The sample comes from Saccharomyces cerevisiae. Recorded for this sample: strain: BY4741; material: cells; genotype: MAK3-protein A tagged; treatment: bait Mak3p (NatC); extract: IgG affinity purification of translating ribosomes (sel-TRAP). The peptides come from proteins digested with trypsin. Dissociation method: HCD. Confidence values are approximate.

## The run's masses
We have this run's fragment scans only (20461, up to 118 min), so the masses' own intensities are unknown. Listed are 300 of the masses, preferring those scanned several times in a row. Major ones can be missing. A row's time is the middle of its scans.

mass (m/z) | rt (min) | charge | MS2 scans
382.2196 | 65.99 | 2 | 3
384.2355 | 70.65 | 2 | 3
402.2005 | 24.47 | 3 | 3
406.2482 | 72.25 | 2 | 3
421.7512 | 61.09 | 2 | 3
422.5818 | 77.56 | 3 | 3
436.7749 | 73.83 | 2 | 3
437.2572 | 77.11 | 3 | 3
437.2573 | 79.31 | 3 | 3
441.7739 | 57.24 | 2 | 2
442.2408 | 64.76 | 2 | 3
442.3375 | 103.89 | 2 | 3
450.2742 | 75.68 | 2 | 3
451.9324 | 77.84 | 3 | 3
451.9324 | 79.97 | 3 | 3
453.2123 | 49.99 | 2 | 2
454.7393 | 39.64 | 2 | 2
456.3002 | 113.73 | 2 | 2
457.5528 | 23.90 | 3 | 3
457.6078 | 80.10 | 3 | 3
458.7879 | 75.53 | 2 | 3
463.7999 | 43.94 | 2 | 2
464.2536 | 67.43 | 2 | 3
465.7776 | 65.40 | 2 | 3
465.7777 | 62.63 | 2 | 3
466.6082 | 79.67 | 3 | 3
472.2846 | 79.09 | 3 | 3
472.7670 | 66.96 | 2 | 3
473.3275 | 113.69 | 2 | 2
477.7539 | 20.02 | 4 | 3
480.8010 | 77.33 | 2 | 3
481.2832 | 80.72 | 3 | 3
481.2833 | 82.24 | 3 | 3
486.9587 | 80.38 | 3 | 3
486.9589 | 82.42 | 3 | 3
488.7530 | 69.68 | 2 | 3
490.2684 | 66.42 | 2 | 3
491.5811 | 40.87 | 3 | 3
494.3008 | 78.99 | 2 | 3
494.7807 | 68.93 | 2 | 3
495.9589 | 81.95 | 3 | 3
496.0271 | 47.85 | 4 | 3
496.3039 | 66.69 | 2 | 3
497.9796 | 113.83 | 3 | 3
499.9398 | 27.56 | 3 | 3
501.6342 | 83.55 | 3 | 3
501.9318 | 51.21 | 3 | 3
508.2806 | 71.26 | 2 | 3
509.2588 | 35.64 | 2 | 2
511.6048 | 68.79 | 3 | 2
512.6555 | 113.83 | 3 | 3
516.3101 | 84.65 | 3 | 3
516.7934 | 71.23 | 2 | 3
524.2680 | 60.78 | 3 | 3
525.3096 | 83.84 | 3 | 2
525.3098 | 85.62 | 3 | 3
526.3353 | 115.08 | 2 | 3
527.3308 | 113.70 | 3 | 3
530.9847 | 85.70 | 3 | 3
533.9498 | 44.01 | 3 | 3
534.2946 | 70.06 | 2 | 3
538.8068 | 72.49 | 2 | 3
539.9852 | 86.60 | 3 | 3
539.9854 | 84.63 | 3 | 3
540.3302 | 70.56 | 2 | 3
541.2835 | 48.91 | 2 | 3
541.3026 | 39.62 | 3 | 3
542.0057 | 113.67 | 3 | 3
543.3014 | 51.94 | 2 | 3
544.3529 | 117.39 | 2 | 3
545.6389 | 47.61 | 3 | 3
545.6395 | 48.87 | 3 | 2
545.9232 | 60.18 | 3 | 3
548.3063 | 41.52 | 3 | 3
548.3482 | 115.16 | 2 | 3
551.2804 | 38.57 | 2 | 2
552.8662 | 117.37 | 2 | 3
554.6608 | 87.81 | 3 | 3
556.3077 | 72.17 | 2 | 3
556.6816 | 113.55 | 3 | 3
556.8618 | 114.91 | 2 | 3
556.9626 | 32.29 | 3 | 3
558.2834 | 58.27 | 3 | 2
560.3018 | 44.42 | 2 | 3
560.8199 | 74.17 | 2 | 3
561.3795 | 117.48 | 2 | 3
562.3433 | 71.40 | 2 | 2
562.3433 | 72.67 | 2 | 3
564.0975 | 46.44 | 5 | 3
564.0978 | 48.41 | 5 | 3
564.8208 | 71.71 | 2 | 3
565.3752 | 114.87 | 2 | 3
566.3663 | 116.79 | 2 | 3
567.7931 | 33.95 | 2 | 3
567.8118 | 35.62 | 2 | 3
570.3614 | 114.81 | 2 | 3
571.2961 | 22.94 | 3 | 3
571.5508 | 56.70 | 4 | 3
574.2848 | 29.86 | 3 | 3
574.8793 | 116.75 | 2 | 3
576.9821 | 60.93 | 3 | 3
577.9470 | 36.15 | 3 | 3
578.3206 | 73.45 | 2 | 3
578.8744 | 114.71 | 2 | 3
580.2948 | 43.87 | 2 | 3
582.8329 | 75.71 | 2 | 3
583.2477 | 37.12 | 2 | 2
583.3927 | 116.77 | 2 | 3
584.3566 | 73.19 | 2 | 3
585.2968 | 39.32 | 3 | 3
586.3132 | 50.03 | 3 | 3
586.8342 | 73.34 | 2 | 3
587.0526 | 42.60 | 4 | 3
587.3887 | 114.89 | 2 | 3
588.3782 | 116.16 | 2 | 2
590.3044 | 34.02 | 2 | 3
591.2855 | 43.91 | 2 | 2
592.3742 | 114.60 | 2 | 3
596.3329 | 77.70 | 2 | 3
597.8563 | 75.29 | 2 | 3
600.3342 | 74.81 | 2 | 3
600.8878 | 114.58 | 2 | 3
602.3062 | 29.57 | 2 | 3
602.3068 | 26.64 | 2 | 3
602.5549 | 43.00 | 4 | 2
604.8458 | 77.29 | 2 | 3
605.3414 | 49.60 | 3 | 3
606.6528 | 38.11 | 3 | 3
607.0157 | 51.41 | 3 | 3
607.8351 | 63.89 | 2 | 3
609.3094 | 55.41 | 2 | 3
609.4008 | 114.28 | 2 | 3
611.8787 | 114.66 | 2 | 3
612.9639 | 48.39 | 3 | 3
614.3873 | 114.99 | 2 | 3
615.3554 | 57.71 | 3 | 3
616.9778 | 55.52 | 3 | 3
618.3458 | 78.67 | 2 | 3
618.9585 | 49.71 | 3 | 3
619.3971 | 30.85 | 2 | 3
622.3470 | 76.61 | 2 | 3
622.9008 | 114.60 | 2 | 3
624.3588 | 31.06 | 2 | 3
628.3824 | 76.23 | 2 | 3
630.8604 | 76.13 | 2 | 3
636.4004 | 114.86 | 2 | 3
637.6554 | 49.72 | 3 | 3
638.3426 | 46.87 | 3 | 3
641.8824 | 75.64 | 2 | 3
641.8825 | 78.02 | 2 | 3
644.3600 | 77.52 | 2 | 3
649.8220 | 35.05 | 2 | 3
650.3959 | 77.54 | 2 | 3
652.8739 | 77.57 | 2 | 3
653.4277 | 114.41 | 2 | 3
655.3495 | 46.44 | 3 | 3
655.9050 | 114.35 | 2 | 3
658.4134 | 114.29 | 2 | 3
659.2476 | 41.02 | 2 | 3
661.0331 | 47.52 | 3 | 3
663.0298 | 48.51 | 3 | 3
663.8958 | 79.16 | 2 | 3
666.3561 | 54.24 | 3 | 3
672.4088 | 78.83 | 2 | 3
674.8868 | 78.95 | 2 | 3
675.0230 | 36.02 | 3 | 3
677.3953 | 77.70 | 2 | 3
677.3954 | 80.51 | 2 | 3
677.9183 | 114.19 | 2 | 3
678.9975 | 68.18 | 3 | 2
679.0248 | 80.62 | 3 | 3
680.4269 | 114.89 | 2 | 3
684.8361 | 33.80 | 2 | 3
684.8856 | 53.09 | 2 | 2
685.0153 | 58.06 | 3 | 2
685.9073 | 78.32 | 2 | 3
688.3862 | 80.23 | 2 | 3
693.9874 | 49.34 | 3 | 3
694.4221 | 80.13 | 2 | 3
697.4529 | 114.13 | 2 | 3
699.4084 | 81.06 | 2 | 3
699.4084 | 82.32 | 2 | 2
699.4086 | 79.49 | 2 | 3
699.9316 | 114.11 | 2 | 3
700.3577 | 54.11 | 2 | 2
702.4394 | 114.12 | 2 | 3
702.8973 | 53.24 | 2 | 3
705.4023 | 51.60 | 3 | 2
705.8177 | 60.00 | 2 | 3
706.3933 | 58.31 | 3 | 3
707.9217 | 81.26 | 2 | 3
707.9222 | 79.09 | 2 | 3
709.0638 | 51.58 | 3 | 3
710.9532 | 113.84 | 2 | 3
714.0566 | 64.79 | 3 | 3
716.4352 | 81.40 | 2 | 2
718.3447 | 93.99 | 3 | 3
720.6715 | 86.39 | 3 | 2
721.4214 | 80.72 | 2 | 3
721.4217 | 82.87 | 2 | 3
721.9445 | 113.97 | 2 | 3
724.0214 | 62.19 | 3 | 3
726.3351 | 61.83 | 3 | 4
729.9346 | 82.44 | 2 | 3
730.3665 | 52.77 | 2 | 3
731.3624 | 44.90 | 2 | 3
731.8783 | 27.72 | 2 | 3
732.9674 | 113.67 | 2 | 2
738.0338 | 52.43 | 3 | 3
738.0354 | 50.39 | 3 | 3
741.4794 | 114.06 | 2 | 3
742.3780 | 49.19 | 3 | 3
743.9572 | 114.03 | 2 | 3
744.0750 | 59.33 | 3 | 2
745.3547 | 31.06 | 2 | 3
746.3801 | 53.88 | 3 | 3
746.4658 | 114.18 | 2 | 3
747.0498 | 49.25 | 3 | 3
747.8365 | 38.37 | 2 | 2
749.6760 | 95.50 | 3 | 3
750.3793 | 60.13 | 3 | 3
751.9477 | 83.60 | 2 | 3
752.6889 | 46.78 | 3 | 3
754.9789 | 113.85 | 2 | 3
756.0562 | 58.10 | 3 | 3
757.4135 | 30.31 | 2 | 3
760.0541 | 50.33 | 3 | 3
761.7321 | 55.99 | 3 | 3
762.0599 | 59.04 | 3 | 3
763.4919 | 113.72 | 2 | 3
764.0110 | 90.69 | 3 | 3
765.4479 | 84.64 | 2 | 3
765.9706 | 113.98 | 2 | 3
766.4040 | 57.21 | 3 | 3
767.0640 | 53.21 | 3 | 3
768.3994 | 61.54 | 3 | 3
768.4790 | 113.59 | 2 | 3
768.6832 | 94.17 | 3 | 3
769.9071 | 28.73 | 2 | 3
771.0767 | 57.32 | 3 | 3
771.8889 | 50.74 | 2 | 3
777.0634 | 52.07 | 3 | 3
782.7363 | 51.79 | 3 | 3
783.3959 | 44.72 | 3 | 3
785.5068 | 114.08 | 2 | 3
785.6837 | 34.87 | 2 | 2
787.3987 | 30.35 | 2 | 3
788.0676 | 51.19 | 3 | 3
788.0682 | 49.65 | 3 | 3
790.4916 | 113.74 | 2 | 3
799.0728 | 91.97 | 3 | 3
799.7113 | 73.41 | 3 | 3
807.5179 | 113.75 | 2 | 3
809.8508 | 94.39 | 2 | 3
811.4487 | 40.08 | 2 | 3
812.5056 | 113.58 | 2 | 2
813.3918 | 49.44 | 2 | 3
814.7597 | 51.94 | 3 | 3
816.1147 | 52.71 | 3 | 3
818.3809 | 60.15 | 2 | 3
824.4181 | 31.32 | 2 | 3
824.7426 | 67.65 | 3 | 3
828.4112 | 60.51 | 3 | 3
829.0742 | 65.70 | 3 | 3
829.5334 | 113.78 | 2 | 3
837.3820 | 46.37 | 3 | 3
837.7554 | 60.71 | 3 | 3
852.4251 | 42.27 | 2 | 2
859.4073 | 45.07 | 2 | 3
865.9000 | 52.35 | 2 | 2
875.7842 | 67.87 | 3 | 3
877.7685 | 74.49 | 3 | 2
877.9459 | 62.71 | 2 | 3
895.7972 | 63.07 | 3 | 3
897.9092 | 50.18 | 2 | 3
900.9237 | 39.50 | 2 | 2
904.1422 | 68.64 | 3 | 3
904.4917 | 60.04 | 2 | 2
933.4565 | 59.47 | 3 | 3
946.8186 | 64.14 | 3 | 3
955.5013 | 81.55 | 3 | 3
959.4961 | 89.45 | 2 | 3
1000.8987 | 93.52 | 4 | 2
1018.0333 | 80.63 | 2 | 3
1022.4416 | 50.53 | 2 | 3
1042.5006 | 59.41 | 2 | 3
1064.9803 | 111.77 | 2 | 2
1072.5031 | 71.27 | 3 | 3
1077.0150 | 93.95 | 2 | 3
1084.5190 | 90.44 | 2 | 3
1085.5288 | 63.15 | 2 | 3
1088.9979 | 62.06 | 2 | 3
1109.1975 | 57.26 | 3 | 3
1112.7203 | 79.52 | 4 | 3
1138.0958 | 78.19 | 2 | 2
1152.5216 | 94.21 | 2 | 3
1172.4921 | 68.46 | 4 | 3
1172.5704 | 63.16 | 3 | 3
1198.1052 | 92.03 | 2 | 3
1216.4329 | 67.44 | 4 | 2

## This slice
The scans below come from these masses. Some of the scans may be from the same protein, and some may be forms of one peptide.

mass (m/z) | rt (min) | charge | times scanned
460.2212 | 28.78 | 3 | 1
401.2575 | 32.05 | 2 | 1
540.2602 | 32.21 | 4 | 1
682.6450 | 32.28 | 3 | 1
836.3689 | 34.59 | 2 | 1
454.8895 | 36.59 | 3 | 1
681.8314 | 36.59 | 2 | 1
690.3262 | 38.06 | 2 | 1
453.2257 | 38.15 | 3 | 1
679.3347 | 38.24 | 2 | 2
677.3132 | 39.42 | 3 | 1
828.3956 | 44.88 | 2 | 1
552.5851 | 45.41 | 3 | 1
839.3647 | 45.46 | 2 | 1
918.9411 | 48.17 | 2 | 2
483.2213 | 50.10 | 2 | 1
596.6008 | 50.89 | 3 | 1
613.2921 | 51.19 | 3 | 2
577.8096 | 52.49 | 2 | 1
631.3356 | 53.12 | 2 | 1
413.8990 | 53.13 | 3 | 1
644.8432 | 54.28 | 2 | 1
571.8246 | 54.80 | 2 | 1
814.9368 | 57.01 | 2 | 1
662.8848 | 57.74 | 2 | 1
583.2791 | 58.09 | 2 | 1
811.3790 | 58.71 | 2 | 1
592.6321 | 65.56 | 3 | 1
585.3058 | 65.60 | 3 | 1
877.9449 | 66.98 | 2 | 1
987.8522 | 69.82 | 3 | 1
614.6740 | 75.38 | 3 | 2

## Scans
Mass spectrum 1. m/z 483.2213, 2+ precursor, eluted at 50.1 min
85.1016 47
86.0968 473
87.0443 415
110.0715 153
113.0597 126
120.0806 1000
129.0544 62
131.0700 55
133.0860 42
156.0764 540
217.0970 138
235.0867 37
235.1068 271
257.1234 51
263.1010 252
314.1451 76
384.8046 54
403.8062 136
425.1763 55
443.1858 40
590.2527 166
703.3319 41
Ranking:
1. FDLFEGTH (0.99)
Protein: N-alpha-acetyltransferase 35, NatC auxiliary subunit (MAK10, Q02197)
Fragment annotation: {"86.0968": "imm L/I", "110.0715": "imm H", "120.0806": "imm F", "156.0764": "y1", "235.1068": "a2", "257.1234": "y2", "263.1010": "b2", "314.1451": "y3", "425.1763": "y4-H2O", "443.1858": "y4", "590.2527": "y5", "703.3319": "y6"}

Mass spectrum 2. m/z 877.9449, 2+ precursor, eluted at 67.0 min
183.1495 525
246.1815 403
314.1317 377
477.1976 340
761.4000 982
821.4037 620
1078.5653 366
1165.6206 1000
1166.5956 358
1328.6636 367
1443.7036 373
Ranking:
1. LPTDYSGFITLAN[Deamidated]DVK (0.85)
2. something else (0.15)
Protein: N-alpha-acetyltransferase 35, NatC auxiliary subunit (MAK10, Q02197)
Fragment annotation: {"183.1495": "a2", "246.1815": "y2", "314.1317": "internal-PTD", "477.1976": "internal-PTDY", "761.4000": "y7", "821.4037": "y15^2+", "1078.5653": "y10", "1165.6206": "y11", "1328.6636": "y12", "1443.7036": "y13"}

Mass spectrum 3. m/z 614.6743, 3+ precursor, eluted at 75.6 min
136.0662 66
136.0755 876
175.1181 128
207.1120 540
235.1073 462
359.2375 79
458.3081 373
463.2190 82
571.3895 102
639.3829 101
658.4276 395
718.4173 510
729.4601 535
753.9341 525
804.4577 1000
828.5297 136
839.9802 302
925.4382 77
Ranking: not identified

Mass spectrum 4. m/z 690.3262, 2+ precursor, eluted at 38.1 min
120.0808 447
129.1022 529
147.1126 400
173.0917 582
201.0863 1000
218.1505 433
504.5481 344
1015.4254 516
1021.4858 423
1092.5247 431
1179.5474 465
Ranking:
1. AESALETYQFAK + a sodium ion in place of a proton (+21.982 Da) (site open) (0.90)
Protein: N-alpha-acetyltransferase 35, NatC auxiliary subunit (MAK10, Q02197)
Fragment annotation: {"120.0808": "imm F", "129.1022": "y1-H2O", "147.1126": "y1", "173.0917": "a2", "201.0863": "b2", "218.1505": "y2", "1015.4254": "b9", "1021.4858": "y8", "1092.5247": "y9", "1179.5474": "y10"}

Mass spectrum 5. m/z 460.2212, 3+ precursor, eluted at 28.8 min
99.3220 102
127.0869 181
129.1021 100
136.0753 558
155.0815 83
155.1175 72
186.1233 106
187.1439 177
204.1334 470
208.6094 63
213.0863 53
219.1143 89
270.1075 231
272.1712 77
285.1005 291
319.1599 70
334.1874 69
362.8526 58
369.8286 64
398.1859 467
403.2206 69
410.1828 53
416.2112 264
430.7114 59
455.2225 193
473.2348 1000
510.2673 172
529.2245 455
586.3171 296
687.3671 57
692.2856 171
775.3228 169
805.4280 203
Ranking:
1. M[Oxidation]HLMYTLGPDGK (0.99)
Protein: H/ACA ribonucleoprotein complex subunit NOP10 (NOP10, Q6Q547)
Fragment annotation: {"127.0869": "internal-GP-CO", "129.1021": "y1-H2O", "136.0753": "imm Y", "155.0815": "internal-GP", "186.1233": "y2-H2O", "204.1334": "y2", "208.6094": "y4^2+", "213.0863": "internal-PD", "270.1075": "internal-GPD", "285.1005": "b2", "319.1599": "y3", "334.1874": "b3-CH4SO", "398.1859": "b3", "416.2112": "y4", "455.2225": "y5-H2O", "473.2348": "y5", "529.2245": "b4", "586.3171": "y6", "687.3671": "y7", "692.2856": "b5", "775.3228": "b6-H2O"}

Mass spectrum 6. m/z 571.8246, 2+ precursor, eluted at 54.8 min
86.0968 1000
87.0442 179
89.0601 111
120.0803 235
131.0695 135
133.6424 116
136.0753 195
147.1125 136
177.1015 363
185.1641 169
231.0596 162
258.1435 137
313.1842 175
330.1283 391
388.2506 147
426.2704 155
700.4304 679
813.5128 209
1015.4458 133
Ranking:
1. DDVIAQLIQK (0.99)
Protein: Nucleolar protein 9 (NOP9, P47077)
Fragment annotation: {"86.0968": "imm L/I", "147.1125": "y1", "231.0596": "b2", "258.1435": "y2-NH3", "313.1842": "internal-IAQ", "330.1283": "b3", "388.2506": "y3", "426.2704": "internal-IAQL", "700.4304": "y6", "813.5128": "y7"}

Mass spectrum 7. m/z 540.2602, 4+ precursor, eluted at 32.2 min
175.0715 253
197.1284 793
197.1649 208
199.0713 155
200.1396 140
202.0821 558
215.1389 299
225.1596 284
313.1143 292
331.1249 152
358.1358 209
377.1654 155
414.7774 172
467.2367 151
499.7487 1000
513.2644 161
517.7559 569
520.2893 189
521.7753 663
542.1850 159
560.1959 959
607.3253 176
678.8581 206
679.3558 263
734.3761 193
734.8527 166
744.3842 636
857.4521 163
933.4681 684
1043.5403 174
Ranking:
1. DSQNDIESNINAIHSMNKK (0.90)
Protein: N-alpha-acetyltransferase 35, NatC auxiliary subunit (MAK10, Q02197)
Fragment annotation: {"175.0715": "a2", "202.0821": "internal-SN", "313.1143": "b3-H2O", "331.1249": "b3", "358.1358": "internal-QND", "513.2644": "y9-NH3^2+", "520.2893": "y4", "521.7753": "y9^2+", "542.1850": "b5-H2O", "560.1959": "b5", "607.3253": "y5", "678.8581": "y12^2+", "679.3558": "y12^2+ isotope", "734.3761": "y13-H2O^2+", "744.3842": "y6"}

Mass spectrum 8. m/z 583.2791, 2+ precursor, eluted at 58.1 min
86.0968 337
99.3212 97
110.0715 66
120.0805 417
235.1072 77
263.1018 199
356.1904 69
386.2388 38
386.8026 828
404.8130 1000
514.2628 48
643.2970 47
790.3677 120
Relative to scan 1, the neutral mass is about 200.12 Da heavier. Recurring here: scan 1's b2. Moved by the same mass: scan 1's y1 to 356.1904 (y3 here), y3 to 514.2628 (y5 here), y4 to 643.2970 (y6 here), y5 to 790.3677 (y7 here).
Ranking:
1. FDLFEGTHSL (0.99)
Protein: N-alpha-acetyltransferase 35, NatC auxiliary subunit (MAK10, Q02197)
Fragment annotation: {"86.0968": "imm L/I", "110.0715": "imm H", "120.0805": "imm F", "235.1072": "a2", "263.1018": "b2", "356.1904": "y3", "514.2628": "y5", "643.2970": "y6", "790.3677": "y7"}

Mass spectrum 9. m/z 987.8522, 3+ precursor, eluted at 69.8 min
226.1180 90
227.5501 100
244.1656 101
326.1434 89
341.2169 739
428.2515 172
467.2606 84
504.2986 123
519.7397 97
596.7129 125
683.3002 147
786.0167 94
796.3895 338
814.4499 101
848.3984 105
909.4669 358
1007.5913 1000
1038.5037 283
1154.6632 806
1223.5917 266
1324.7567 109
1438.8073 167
Ranking:
1. TSHLDELIENANSVNGIFPQLQLSPPK (0.99)
Protein: N-alpha-acetyltransferase 35, NatC auxiliary subunit (MAK10, Q02197)
Fragment annotation: {"226.1180": "internal-PQ", "244.1656": "y2", "326.1434": "b3", "341.2169": "y3", "428.2515": "y4", "467.2606": "internal-PQLQ", "504.2986": "y9^2+", "683.3002": "b6", "796.3895": "b7", "909.4669": "b8", "1007.5913": "y9", "1038.5037": "b9", "1154.6632": "y10", "1223.5917": "b11", "1324.7567": "y12", "1438.8073": "y13"}

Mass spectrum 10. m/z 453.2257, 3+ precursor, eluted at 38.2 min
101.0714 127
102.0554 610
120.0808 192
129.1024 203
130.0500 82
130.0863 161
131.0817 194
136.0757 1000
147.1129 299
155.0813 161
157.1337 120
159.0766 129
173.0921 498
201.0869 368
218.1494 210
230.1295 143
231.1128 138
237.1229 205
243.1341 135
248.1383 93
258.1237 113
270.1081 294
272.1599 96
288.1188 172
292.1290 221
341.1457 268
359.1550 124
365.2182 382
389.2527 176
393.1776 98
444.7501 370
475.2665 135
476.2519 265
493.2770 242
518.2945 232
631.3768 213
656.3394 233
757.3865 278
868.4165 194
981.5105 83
Against scan 4, this peptide measures about 21.98 Da lighter. Recurring here: scan 4's b2, y1 and y2.
Ranking:
1. AESALETYQFAK (0.99)
Protein: N-alpha-acetyltransferase 35, NatC auxiliary subunit (MAK10, Q02197)
Fragment annotation: {"101.0714": "imm Q", "102.0554": "imm E", "120.0808": "imm F", "129.1024": "y1-H2O", "130.0863": "y1-NH3", "131.0817": "internal-SA-CO", "136.0757": "imm Y", "147.1129": "y1", "159.0766": "internal-SA", "173.0921": "a2", "201.0869": "b2", "218.1494": "y2", "243.1341": "internal-LE", "270.1081": "b3-H2O", "272.1599": "internal-SAL", "288.1188": "b3", "292.1290": "internal-YQ", "341.1457": "b4-H2O", "359.1550": "b4", "365.2182": "y3", "393.1776": "internal-TYQ", "475.2665": "y4-H2O", "476.2519": "y4-NH3", "493.2770": "y4", "656.3394": "y5", "757.3865": "y6", "868.4165": "y7-H2O", "981.5105": "y8-H2O"}

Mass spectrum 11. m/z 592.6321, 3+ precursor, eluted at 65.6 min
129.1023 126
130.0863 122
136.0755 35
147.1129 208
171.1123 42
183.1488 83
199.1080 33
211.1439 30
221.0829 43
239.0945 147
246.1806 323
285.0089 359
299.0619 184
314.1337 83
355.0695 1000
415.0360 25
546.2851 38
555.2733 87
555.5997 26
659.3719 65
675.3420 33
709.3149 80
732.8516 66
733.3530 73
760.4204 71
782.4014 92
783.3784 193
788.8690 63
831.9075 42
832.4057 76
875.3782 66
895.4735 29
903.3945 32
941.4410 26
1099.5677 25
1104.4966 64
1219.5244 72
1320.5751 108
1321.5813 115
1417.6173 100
Ranking: unknown

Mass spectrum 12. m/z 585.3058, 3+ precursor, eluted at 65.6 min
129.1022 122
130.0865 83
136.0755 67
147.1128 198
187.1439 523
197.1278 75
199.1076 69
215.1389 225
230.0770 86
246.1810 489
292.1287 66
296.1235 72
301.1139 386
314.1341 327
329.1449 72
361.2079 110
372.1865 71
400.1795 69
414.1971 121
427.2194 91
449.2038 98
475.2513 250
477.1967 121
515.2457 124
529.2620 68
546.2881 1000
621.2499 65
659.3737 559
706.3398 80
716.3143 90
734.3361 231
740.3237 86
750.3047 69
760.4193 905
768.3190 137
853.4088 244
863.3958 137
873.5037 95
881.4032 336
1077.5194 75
Ranking:
1. LPTDYSGFITLANDVK (0.95)
Protein: N-alpha-acetyltransferase 35, NatC auxiliary subunit (MAK10, Q02197)
Fragment annotation: {"129.1022": "y1-H2O", "130.0865": "y1-NH3", "136.0755": "imm Y", "147.1128": "y1", "187.1439": "internal-IT-CO", "197.1278": "internal-IT-H2O", "199.1076": "internal-PT", "215.1389": "internal-IT", "230.0770": "internal-ND", "246.1810": "y2", "292.1287": "internal-SGF", "296.1235": "internal-PTD-H2O", "301.1139": "internal-AND", "314.1341": "internal-PTD", "329.1449": "internal-NDV", "361.2079": "y3", "400.1795": "internal-ANDV", "414.1971": "internal-LAND", "427.2194": "b4", "475.2513": "y4", "477.1967": "internal-PTDY", "529.2620": "y5-NH3", "546.2881": "y5", "621.2499": "internal-PTDYSG", "659.3737": "y6", "706.3398": "a7", "734.3361": "b7", "760.4193": "y7", "853.4088": "a8", "863.3958": "b8-H2O", "873.5037": "y8", "881.4032": "b8", "1077.5194": "b10-H2O"}

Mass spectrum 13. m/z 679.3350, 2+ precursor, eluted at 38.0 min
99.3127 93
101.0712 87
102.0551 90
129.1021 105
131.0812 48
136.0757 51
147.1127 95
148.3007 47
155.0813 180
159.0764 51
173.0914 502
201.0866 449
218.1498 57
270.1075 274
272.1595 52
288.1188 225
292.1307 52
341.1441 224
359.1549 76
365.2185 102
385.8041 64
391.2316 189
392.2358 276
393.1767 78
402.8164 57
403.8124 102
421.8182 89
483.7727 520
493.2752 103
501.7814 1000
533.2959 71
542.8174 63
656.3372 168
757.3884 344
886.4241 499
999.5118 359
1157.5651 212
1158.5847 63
The same neutral mass as scan 10, in a different charge state and at about the same time. Shared peaks include that scan's b3, b4, y1, y2, y3, y4, y5 and y6.
Ranking:
1. AESALETYQFAK (0.99)
Protein: N-alpha-acetyltransferase 35, NatC auxiliary subunit (MAK10, Q02197)
Fragment annotation: {"101.0712": "imm Q", "102.0551": "imm E", "129.1021": "y1-H2O", "131.0812": "internal-SA-CO", "136.0757": "imm Y", "147.1127": "y1", "159.0764": "internal-SA", "173.0914": "a2", "201.0866": "b2", "218.1498": "y2", "270.1075": "b3-H2O", "272.1595": "internal-SAL", "288.1188": "b3", "292.1307": "internal-YQ", "341.1441": "b4-H2O", "359.1549": "b4", "365.2185": "y3", "393.1767": "internal-TYQ", "493.2752": "y4", "656.3372": "y5", "757.3884": "y6", "886.4241": "y7", "999.5118": "y8"}

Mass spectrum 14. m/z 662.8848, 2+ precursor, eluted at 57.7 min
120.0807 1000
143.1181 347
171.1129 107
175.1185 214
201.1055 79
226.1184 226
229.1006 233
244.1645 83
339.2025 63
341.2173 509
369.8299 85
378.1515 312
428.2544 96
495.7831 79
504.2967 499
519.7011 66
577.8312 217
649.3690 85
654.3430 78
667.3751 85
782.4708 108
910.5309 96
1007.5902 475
Relative to scan 9, the neutral mass is about 1636.78 Da lighter. The peaks in common include scan 9's y2, y3, y4, y9 and y9^2+.
Ranking:
1. GIFPQLQLSPPK (0.99)
Protein: N-alpha-acetyltransferase 35, NatC auxiliary subunit (MAK10, Q02197)
Fragment annotation: {"120.0807": "imm F", "143.1181": "a2", "171.1129": "b2", "226.1184": "internal-PQ", "244.1645": "y2", "339.2025": "internal-PQL", "341.2173": "y3", "428.2544": "y4", "495.7831": "y9-NH3^2+", "504.2967": "y9^2+", "577.8312": "y10^2+", "667.3751": "internal-PQLQLS", "782.4708": "y7", "910.5309": "y8", "1007.5902": "y9"}

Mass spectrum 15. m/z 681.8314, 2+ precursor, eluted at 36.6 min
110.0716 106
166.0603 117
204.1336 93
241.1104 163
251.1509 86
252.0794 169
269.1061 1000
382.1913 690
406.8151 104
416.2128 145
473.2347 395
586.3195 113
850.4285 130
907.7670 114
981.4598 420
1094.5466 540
Compared with scan 5, the neutral mass is about 15.99 Da lighter. Recurring here: scan 5's y2, y4, y5 and y6. Shifted by that mass: that scan's b2 to 269.1061, b3 to 382.1913.
Ranking:
1. MHLMYTLGPDGK (0.99)
Protein: H/ACA ribonucleoprotein complex subunit NOP10 (NOP10, Q6Q547)
Fragment annotation: {"110.0716": "imm H", "204.1336": "y2", "241.1104": "a2", "251.1509": "internal-HL", "269.1061": "b2", "382.1913": "b3", "416.2128": "y4", "473.2347": "y5", "586.3195": "y6", "850.4285": "y8", "981.4598": "y9", "1094.5466": "y10"}

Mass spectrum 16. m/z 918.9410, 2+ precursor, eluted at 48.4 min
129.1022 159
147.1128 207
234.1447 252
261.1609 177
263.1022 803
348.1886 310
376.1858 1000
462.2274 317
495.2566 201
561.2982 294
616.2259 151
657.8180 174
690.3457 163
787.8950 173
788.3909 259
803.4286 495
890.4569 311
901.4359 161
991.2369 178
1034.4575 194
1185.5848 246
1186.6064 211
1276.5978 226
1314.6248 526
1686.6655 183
Compared with scan 8, the neutral mass is about 671.32 Da heavier. Shared peaks include scan 8's b2. Moved by the same mass: that scan's y5 to 1185.5848 (y11 here), y6 to 1314.6248 (y12 here).
Ranking:
1. FDLFEGTHSLEVNNSK (0.99)
Protein: N-alpha-acetyltransferase 35, NatC auxiliary subunit (MAK10, Q02197)
Fragment annotation: {"129.1022": "y1-H2O", "147.1128": "y1", "234.1447": "y2", "261.1609": "internal-LF", "263.1022": "b2", "348.1886": "y3", "376.1858": "b3", "462.2274": "y4", "561.2982": "y5", "657.8180": "y12^2+", "690.3457": "y6", "787.8950": "y14^2+", "788.3909": "y14^2+ isotope", "803.4286": "y7", "890.4569": "y8", "1034.4575": "b9", "1185.5848": "y11", "1314.6248": "y12"}

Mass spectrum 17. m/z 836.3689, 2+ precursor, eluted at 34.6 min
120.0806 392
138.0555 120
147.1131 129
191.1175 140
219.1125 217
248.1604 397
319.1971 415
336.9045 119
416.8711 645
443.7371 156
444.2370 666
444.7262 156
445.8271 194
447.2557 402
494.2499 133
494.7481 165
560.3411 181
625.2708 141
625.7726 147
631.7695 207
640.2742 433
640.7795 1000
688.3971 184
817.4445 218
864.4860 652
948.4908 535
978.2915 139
Ranking:
1. FAM[Oxidation]DNEMEQLQATK (0.95)
Protein: N-alpha-acetyltransferase 35, NatC auxiliary subunit (MAK10, Q02197)
Fragment annotation: {"120.0806": "imm F", "147.1131": "y1", "191.1175": "a2", "219.1125": "b2", "248.1604": "y2", "319.1971": "y3", "447.2557": "y4", "560.3411": "y5", "688.3971": "y6", "817.4445": "y7", "948.4908": "y8"}

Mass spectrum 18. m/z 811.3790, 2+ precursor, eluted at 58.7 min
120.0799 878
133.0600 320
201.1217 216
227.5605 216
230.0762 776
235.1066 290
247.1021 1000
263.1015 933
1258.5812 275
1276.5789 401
Compared with scan 16, the neutral mass is about 215.12 Da lighter. Shared peaks include scan 16's b2. Moved by the same mass: that scan's y3 to 133.0600 (y1 here), y4 to 247.1021 (y2 here).
Ranking:
1. FDLFEGTHSLEVNN (0.90)
Protein: N-alpha-acetyltransferase 35, NatC auxiliary subunit (MAK10, Q02197)
Fragment annotation: {"120.0799": "imm F", "133.0600": "y1", "201.1217": "internal-SL", "230.0762": "y2-NH3", "235.1066": "a2", "247.1021": "y2", "263.1015": "b2", "1258.5812": "b11-H2O", "1276.5789": "b11"}

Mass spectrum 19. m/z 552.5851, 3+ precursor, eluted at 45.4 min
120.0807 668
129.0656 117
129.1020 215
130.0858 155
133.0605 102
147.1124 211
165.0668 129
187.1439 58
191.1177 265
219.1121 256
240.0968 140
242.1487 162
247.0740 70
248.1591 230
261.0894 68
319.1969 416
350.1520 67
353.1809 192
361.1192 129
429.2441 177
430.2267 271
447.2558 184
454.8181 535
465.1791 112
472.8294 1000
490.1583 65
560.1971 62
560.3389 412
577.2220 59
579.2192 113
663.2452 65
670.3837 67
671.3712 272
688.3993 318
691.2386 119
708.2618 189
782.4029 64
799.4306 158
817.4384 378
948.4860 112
Compared with scan 17, the neutral mass is about 15.99 Da lighter. Recurring here: that scan's y1, y2, y3, y4, y5, y6, y7 and y8.
Ranking:
1. FAMDNEMEQLQATK (0.99)
Protein: N-alpha-acetyltransferase 35, NatC auxiliary subunit (MAK10, Q02197)
Fragment annotation: {"120.0807": "imm F", "129.1020": "y1-H2O", "130.0858": "y1-NH3", "147.1124": "y1", "191.1177": "a2", "219.1121": "b2", "242.1487": "internal-QL", "247.0740": "internal-MD", "248.1591": "y2", "261.0894": "internal-EM", "319.1969": "y3", "350.1520": "b3", "361.1192": "internal-MDN", "429.2441": "y4-H2O", "430.2267": "y4-NH3", "447.2558": "y4", "465.1791": "b4", "490.1583": "internal-MDNE", "560.3389": "y5", "579.2192": "b5", "670.3837": "y6-H2O", "671.3712": "y6-NH3", "688.3993": "y6", "691.2386": "b6-NH3", "708.2618": "b6", "799.4306": "y7-H2O", "817.4384": "y7", "948.4860": "y8"}

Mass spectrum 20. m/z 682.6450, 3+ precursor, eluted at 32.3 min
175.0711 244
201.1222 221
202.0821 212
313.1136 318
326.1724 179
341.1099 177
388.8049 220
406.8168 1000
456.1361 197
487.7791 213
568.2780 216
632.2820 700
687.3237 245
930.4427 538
Ranking:
1. DSQNDIESNINAIHSM[Oxidation]NK (0.60)
2. something else (0.40)
Protein: N-alpha-acetyltransferase 35, NatC auxiliary subunit (MAK10, Q02197), if the peptide is right
Fragment annotation: {"175.0711": "a2", "202.0821": "internal-SN", "313.1136": "b3-H2O", "632.2820": "y5", "687.3237": "y12^2+", "930.4427": "y8"}

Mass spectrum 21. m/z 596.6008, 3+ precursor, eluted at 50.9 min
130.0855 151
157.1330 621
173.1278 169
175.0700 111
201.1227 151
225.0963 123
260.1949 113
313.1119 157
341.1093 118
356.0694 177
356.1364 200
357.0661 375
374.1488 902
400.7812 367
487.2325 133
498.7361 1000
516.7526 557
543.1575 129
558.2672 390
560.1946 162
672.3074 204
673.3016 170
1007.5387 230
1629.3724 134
Ranking:
1. DSQNDIESNINAIHSM (0.90)
Protein: N-alpha-acetyltransferase 35, NatC auxiliary subunit (MAK10, Q02197)
Fragment annotation: {"175.0700": "a2", "313.1119": "b3-H2O", "356.1364": "y3-H2O", "374.1488": "y3", "487.2325": "y4", "558.2672": "y5", "560.1946": "b5", "672.3074": "y6"}

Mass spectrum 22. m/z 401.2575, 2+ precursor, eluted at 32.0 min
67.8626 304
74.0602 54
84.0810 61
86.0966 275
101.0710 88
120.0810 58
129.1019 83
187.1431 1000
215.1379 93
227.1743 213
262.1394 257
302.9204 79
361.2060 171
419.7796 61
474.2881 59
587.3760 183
Ranking:
1. TILLVDK (0.98)
Protein: N-alpha-acetyltransferase 35, NatC auxiliary subunit (MAK10, Q02197)
Fragment annotation: {"74.0602": "a1", "84.0810": "imm K-NH3", "86.0966": "imm L/I", "129.1019": "y1-H2O", "187.1431": "a2", "215.1379": "b2", "227.1743": "internal-IL", "262.1394": "y2", "361.2060": "y3", "474.2881": "y4", "587.3760": "y5"}

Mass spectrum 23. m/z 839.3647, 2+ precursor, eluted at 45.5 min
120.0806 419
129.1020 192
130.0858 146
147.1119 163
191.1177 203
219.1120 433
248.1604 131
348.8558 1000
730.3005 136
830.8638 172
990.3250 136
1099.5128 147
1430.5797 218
Ranking:
1. FAMDNEMEQLQATK with a sodium ion in place of a proton (+21.982 Da); the site is not settled (0.40)
2. something else (0.60)
Protein: N-alpha-acetyltransferase 35, NatC auxiliary subunit (MAK10, Q02197), if the peptide is right
Fragment annotation: {"120.0806": "imm F", "129.1020": "y1-H2O", "130.0858": "y1-NH3", "147.1119": "y1", "191.1177": "a2", "219.1120": "b2", "248.1604": "y2", "730.3005": "y12^2+", "830.8638": "parent-NH3^2+", "990.3250": "b8", "1099.5128": "y9", "1430.5797": "b12"}

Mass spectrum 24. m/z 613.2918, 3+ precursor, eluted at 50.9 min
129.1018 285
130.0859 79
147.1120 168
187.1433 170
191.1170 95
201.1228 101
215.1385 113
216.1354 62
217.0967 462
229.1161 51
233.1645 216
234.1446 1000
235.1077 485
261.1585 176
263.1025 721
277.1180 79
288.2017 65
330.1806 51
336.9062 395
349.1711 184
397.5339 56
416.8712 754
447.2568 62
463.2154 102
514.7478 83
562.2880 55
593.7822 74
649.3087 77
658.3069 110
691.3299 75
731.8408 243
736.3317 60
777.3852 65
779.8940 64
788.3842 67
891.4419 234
Compared with scan 16, this peptide measures about 0.99 Da heavier. Shared peaks include that scan's b2, y1 and y2. Shifted by that mass: scan 16's y3 to 349.1711, y4 to 463.2154, y5 to 562.2880, y6 to 691.3299, y8 to 891.4419.
Ranking:
1. FDLFEGTHSLEVNN[Deamidated]SK (0.98)
Protein: N-alpha-acetyltransferase 35, NatC auxiliary subunit (MAK10, Q02197)
Fragment annotation: {"129.1018": "y1-H2O", "130.0859": "y1-NH3", "147.1120": "y1", "201.1228": "internal-SL", "216.1354": "y2-H2O", "229.1161": "internal-DL", "233.1645": "internal-LF-CO", "234.1446": "y2", "235.1077": "a2", "261.1585": "internal-LF", "263.1025": "b2", "277.1180": "internal-FE", "349.1711": "y3", "463.2154": "y4", "514.7478": "y9^2+", "562.2880": "y5", "593.7822": "y11^2+", "649.3087": "y12-H2O^2+", "658.3069": "y12^2+", "691.3299": "y6", "731.8408": "y13^2+", "788.3842": "y14^2+", "891.4419": "y8"}

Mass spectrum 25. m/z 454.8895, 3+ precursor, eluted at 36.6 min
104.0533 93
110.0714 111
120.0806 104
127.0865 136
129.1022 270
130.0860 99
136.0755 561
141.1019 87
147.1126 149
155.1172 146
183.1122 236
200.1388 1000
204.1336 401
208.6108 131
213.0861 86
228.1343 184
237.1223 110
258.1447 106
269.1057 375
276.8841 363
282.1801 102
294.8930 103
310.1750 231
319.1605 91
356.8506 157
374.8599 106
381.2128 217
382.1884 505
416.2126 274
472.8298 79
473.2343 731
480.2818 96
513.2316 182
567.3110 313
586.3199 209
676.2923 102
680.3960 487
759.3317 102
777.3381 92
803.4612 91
The same neutral mass as scan 15, at another charge and at about the same time. The peaks in common include that scan's b2, b3, y2, y4, y5 and y6.
Ranking:
1. MHLMYTLGPDGK (0.99)
Protein: H/ACA ribonucleoprotein complex subunit NOP10 (NOP10, Q6Q547)
Fragment annotation: {"104.0533": "imm M", "110.0714": "imm H", "129.1022": "y1-H2O", "130.0860": "y1-NH3", "136.0755": "imm Y", "147.1126": "y1", "204.1336": "y2", "208.6108": "y4^2+", "213.0861": "internal-PD", "237.1223": "y5^2+", "269.1057": "b2", "319.1605": "y3", "382.1884": "b3", "416.2126": "y4", "473.2343": "y5", "513.2316": "b4", "586.3199": "y6", "676.2923": "b5", "759.3317": "b6-H2O", "777.3381": "b6"}

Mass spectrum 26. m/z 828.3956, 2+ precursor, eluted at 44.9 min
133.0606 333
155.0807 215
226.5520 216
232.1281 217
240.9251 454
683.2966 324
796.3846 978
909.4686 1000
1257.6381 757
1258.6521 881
Against scan 9, this peptide measures about 1305.76 Da lighter. The peaks in common include scan 9's b6, b7 and b8.
Ranking:
1. TSHLDELIENANSVN (0.90)
Protein: N-alpha-acetyltransferase 35, NatC auxiliary subunit (MAK10, Q02197)
Fragment annotation: {"133.0606": "y1", "232.1281": "y2", "683.2966": "b6", "796.3846": "b7", "909.4686": "b8"}

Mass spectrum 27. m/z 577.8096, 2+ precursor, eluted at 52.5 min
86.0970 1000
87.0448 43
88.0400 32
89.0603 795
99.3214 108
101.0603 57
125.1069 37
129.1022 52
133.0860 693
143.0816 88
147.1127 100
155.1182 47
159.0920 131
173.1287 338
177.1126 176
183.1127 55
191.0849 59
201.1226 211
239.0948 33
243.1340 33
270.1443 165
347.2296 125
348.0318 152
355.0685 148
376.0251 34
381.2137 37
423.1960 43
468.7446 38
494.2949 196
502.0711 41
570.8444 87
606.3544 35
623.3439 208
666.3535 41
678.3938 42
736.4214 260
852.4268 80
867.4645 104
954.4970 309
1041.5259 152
Ranking:
1. LSSMIEFSLK (0.99)
Protein: N-alpha-acetyltransferase 35, NatC auxiliary subunit (MAK10, Q02197)
Fragment annotation: {"86.0970": "imm L/I", "129.1022": "y1-H2O", "147.1127": "y1", "173.1287": "a2", "183.1127": "b2-H2O", "201.1226": "b2", "243.1340": "internal-IE", "270.1443": "b3-H2O", "347.2296": "y3", "468.7446": "y8-H2O^2+", "494.2949": "y4", "623.3439": "y5", "736.4214": "y6", "867.4645": "y7", "954.4970": "y8", "1041.5259": "y9"}

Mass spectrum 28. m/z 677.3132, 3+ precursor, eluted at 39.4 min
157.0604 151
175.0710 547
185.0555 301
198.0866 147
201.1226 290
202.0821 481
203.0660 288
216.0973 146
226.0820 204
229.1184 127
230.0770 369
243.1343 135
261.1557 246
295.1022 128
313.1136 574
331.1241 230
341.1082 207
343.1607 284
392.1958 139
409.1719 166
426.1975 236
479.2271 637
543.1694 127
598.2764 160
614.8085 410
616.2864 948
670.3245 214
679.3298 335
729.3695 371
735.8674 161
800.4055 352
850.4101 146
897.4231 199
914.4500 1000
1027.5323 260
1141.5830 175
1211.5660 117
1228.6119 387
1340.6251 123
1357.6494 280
Compared with scan 7, this peptide measures about 128.09 Da lighter. Shared peaks include scan 7's b3. Moved by the same mass, divided by the ion's charge: scan 7's y4 to 392.1958 (y3 here), y5 to 479.2271 (y4 here), y6 to 616.2864 (y5 here), y12^2+ to 614.8085 (y11^2+ here).
Ranking:
1. DSQNDIESNINAIHSMNK (0.99)
Protein: N-alpha-acetyltransferase 35, NatC auxiliary subunit (MAK10, Q02197)
Fragment annotation: {"175.0710": "a2", "185.0555": "b2-H2O", "198.0866": "internal-SQ-H2O", "201.1226": "internal-DI-CO", "202.0821": "internal-SN", "203.0660": "b2", "216.0973": "internal-SQ", "229.1184": "internal-DI", "230.0770": "internal-ND", "243.1343": "internal-IE", "261.1557": "y2", "313.1136": "b3-H2O", "331.1241": "b3", "343.1607": "internal-NDI", "392.1958": "y3", "479.2271": "y4", "543.1694": "b5-NH3", "598.2764": "y5-H2O", "614.8085": "y11^2+", "616.2864": "y5", "670.3245": "y12-H2O^2+", "679.3298": "y12^2+", "729.3695": "y6", "735.8674": "y13^2+", "800.4055": "y7", "850.4101": "y15^2+", "897.4231": "y8-NH3", "914.4500": "y8", "1027.5323": "y9", "1141.5830": "y10", "1228.6119": "y11", "1340.6251": "y12-NH3", "1357.6494": "y12"}

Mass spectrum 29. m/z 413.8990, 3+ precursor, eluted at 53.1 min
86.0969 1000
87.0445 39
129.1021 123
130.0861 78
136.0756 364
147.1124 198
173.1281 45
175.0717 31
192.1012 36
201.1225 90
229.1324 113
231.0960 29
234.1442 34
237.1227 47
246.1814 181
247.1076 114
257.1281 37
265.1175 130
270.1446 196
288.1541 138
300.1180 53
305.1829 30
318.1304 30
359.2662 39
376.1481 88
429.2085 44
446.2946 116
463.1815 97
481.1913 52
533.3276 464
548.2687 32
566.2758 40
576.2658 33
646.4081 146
Ranking:
1. YTESLLSSLVK (0.99)
Protein: N-alpha-acetyltransferase 35, NatC auxiliary subunit (MAK10, Q02197)
Fragment annotation: {"86.0969": "imm L/I", "129.1021": "y1-H2O", "130.0861": "y1-NH3", "136.0756": "imm Y", "147.1124": "y1", "173.1281": "internal-SL-CO", "175.0717": "internal-SS", "201.1225": "internal-SL", "231.0960": "internal-TE", "237.1227": "a2", "246.1814": "y2", "247.1076": "b2-H2O", "265.1175": "b2", "270.1446": "internal-LSS-H2O", "288.1541": "internal-LSS", "300.1180": "internal-TES-H2O", "318.1304": "internal-TES", "359.2662": "y3", "376.1481": "b3-H2O", "446.2946": "y4", "463.1815": "b4-H2O", "481.1913": "b4", "533.3276": "y5", "576.2658": "b5-H2O", "646.4081": "y6"}

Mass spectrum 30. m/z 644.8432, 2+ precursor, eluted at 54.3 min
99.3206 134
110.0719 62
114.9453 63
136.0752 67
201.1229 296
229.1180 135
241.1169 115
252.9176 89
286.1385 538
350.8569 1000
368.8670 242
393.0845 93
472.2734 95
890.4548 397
Ranking:
1. DIGLPTGYPDLK (0.90)
Protein: Cold sensitive U2 snRNA suppressor 1 (CUS1, Q02554)
Fragment annotation: {"136.0752": "imm Y", "201.1229": "a2", "229.1180": "b2", "286.1385": "b3", "472.2734": "y4", "890.4548": "y8"}

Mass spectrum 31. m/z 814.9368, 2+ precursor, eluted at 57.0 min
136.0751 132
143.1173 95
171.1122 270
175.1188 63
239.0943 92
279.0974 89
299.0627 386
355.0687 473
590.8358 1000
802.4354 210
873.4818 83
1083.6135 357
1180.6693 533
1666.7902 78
Ranking:
1. VAYDPPLASVAAIADR (0.90)
Protein: N-alpha-acetyltransferase 35, NatC auxiliary subunit (MAK10, Q02197)
Fragment annotation: {"136.0751": "imm Y", "143.1173": "a2", "171.1122": "b2", "175.1188": "y1", "279.0974": "internal-YD", "590.8358": "y12^2+", "802.4354": "y8", "873.4818": "y9", "1083.6135": "y11", "1180.6693": "y12"}

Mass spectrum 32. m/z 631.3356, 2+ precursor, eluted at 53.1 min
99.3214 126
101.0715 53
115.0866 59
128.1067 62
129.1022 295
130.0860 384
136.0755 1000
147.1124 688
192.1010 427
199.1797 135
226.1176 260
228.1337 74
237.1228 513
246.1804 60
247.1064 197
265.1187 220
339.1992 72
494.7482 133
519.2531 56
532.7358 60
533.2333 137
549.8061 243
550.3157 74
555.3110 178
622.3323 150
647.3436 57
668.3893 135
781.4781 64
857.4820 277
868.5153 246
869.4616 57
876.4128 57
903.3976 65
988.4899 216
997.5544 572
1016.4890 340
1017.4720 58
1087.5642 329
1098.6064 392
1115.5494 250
Ranking: unknown

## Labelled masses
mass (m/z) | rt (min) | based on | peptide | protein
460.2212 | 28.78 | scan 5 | M[Oxidation]HLMYTLGPDGK | NOP10
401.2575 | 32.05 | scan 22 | TILLVDK | MAK10
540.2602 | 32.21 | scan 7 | DSQNDIESNINAIHSMNKK | MAK10
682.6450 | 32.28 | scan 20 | DSQNDIESNINAIHSM[Oxidation]NK (uncertain) | MAK10, if the peptide is right
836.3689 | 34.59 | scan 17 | FAM[Oxidation]DNEMEQLQATK | MAK10
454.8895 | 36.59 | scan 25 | MHLMYTLGPDGK | NOP10
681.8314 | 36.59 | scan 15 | MHLMYTLGPDGK | NOP10
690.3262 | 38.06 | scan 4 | AESALETYQFAK and a sodium ion in place of a proton (+21.982 Da), position not fixed by the fragments | MAK10
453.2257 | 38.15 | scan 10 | AESALETYQFAK | MAK10
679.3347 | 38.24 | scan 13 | AESALETYQFAK | MAK10
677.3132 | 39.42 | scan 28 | DSQNDIESNINAIHSMNK | MAK10
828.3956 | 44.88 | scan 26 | TSHLDELIENANSVN | MAK10
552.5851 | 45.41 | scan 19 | FAMDNEMEQLQATK | MAK10
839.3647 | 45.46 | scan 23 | FAMDNEMEQLQATK with a sodium ion in place of a proton (+21.982 Da) (unlocalised) (only a guess) | MAK10, if the peptide is right
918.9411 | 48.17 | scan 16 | FDLFEGTHSLEVNNSK | MAK10
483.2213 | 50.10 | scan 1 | FDLFEGTH | MAK10
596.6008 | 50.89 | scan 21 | DSQNDIESNINAIHSM | MAK10
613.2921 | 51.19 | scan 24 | FDLFEGTHSLEVNN[Deamidated]SK | MAK10
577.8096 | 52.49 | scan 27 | LSSMIEFSLK | MAK10
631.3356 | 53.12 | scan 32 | no label | -
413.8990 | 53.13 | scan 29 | YTESLLSSLVK | MAK10
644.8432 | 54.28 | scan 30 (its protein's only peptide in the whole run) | DIGLPTGYPDLK | CUS1 (rests on one peptide)
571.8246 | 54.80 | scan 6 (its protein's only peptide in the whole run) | DDVIAQLIQK | NOP9 (rests on one peptide)
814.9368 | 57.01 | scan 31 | VAYDPPLASVAAIADR | MAK10
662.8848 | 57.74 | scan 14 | GIFPQLQLSPPK | MAK10
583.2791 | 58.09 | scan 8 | FDLFEGTHSL | MAK10
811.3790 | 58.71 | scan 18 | FDLFEGTHSLEVNN | MAK10
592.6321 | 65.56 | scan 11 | no label | -
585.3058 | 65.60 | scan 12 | LPTDYSGFITLANDVK | MAK10
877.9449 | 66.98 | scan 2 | LPTDYSGFITLAN[Deamidated]DVK | MAK10
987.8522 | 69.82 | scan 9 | TSHLDELIENANSVNGIFPQLQLSPPK | MAK10
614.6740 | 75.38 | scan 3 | no label | -

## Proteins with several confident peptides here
- Scans 1, 2, 4, 7, 8, 9, 10, 12, 13, 14, 16, 17, 18, 19, 21, 22, 24, 26, 27, 28, 29 and 31: 17 peptides of N-alpha-acetyltransferase 35, NatC auxiliary subunit (MAK10, Q02197). These scans cover residues 44-59, 78-93, 117-127, 242-268, 291-325, 442-451, 483-501 and 520-533 of its 733 residues. Scans 20 and 23 may belong here too.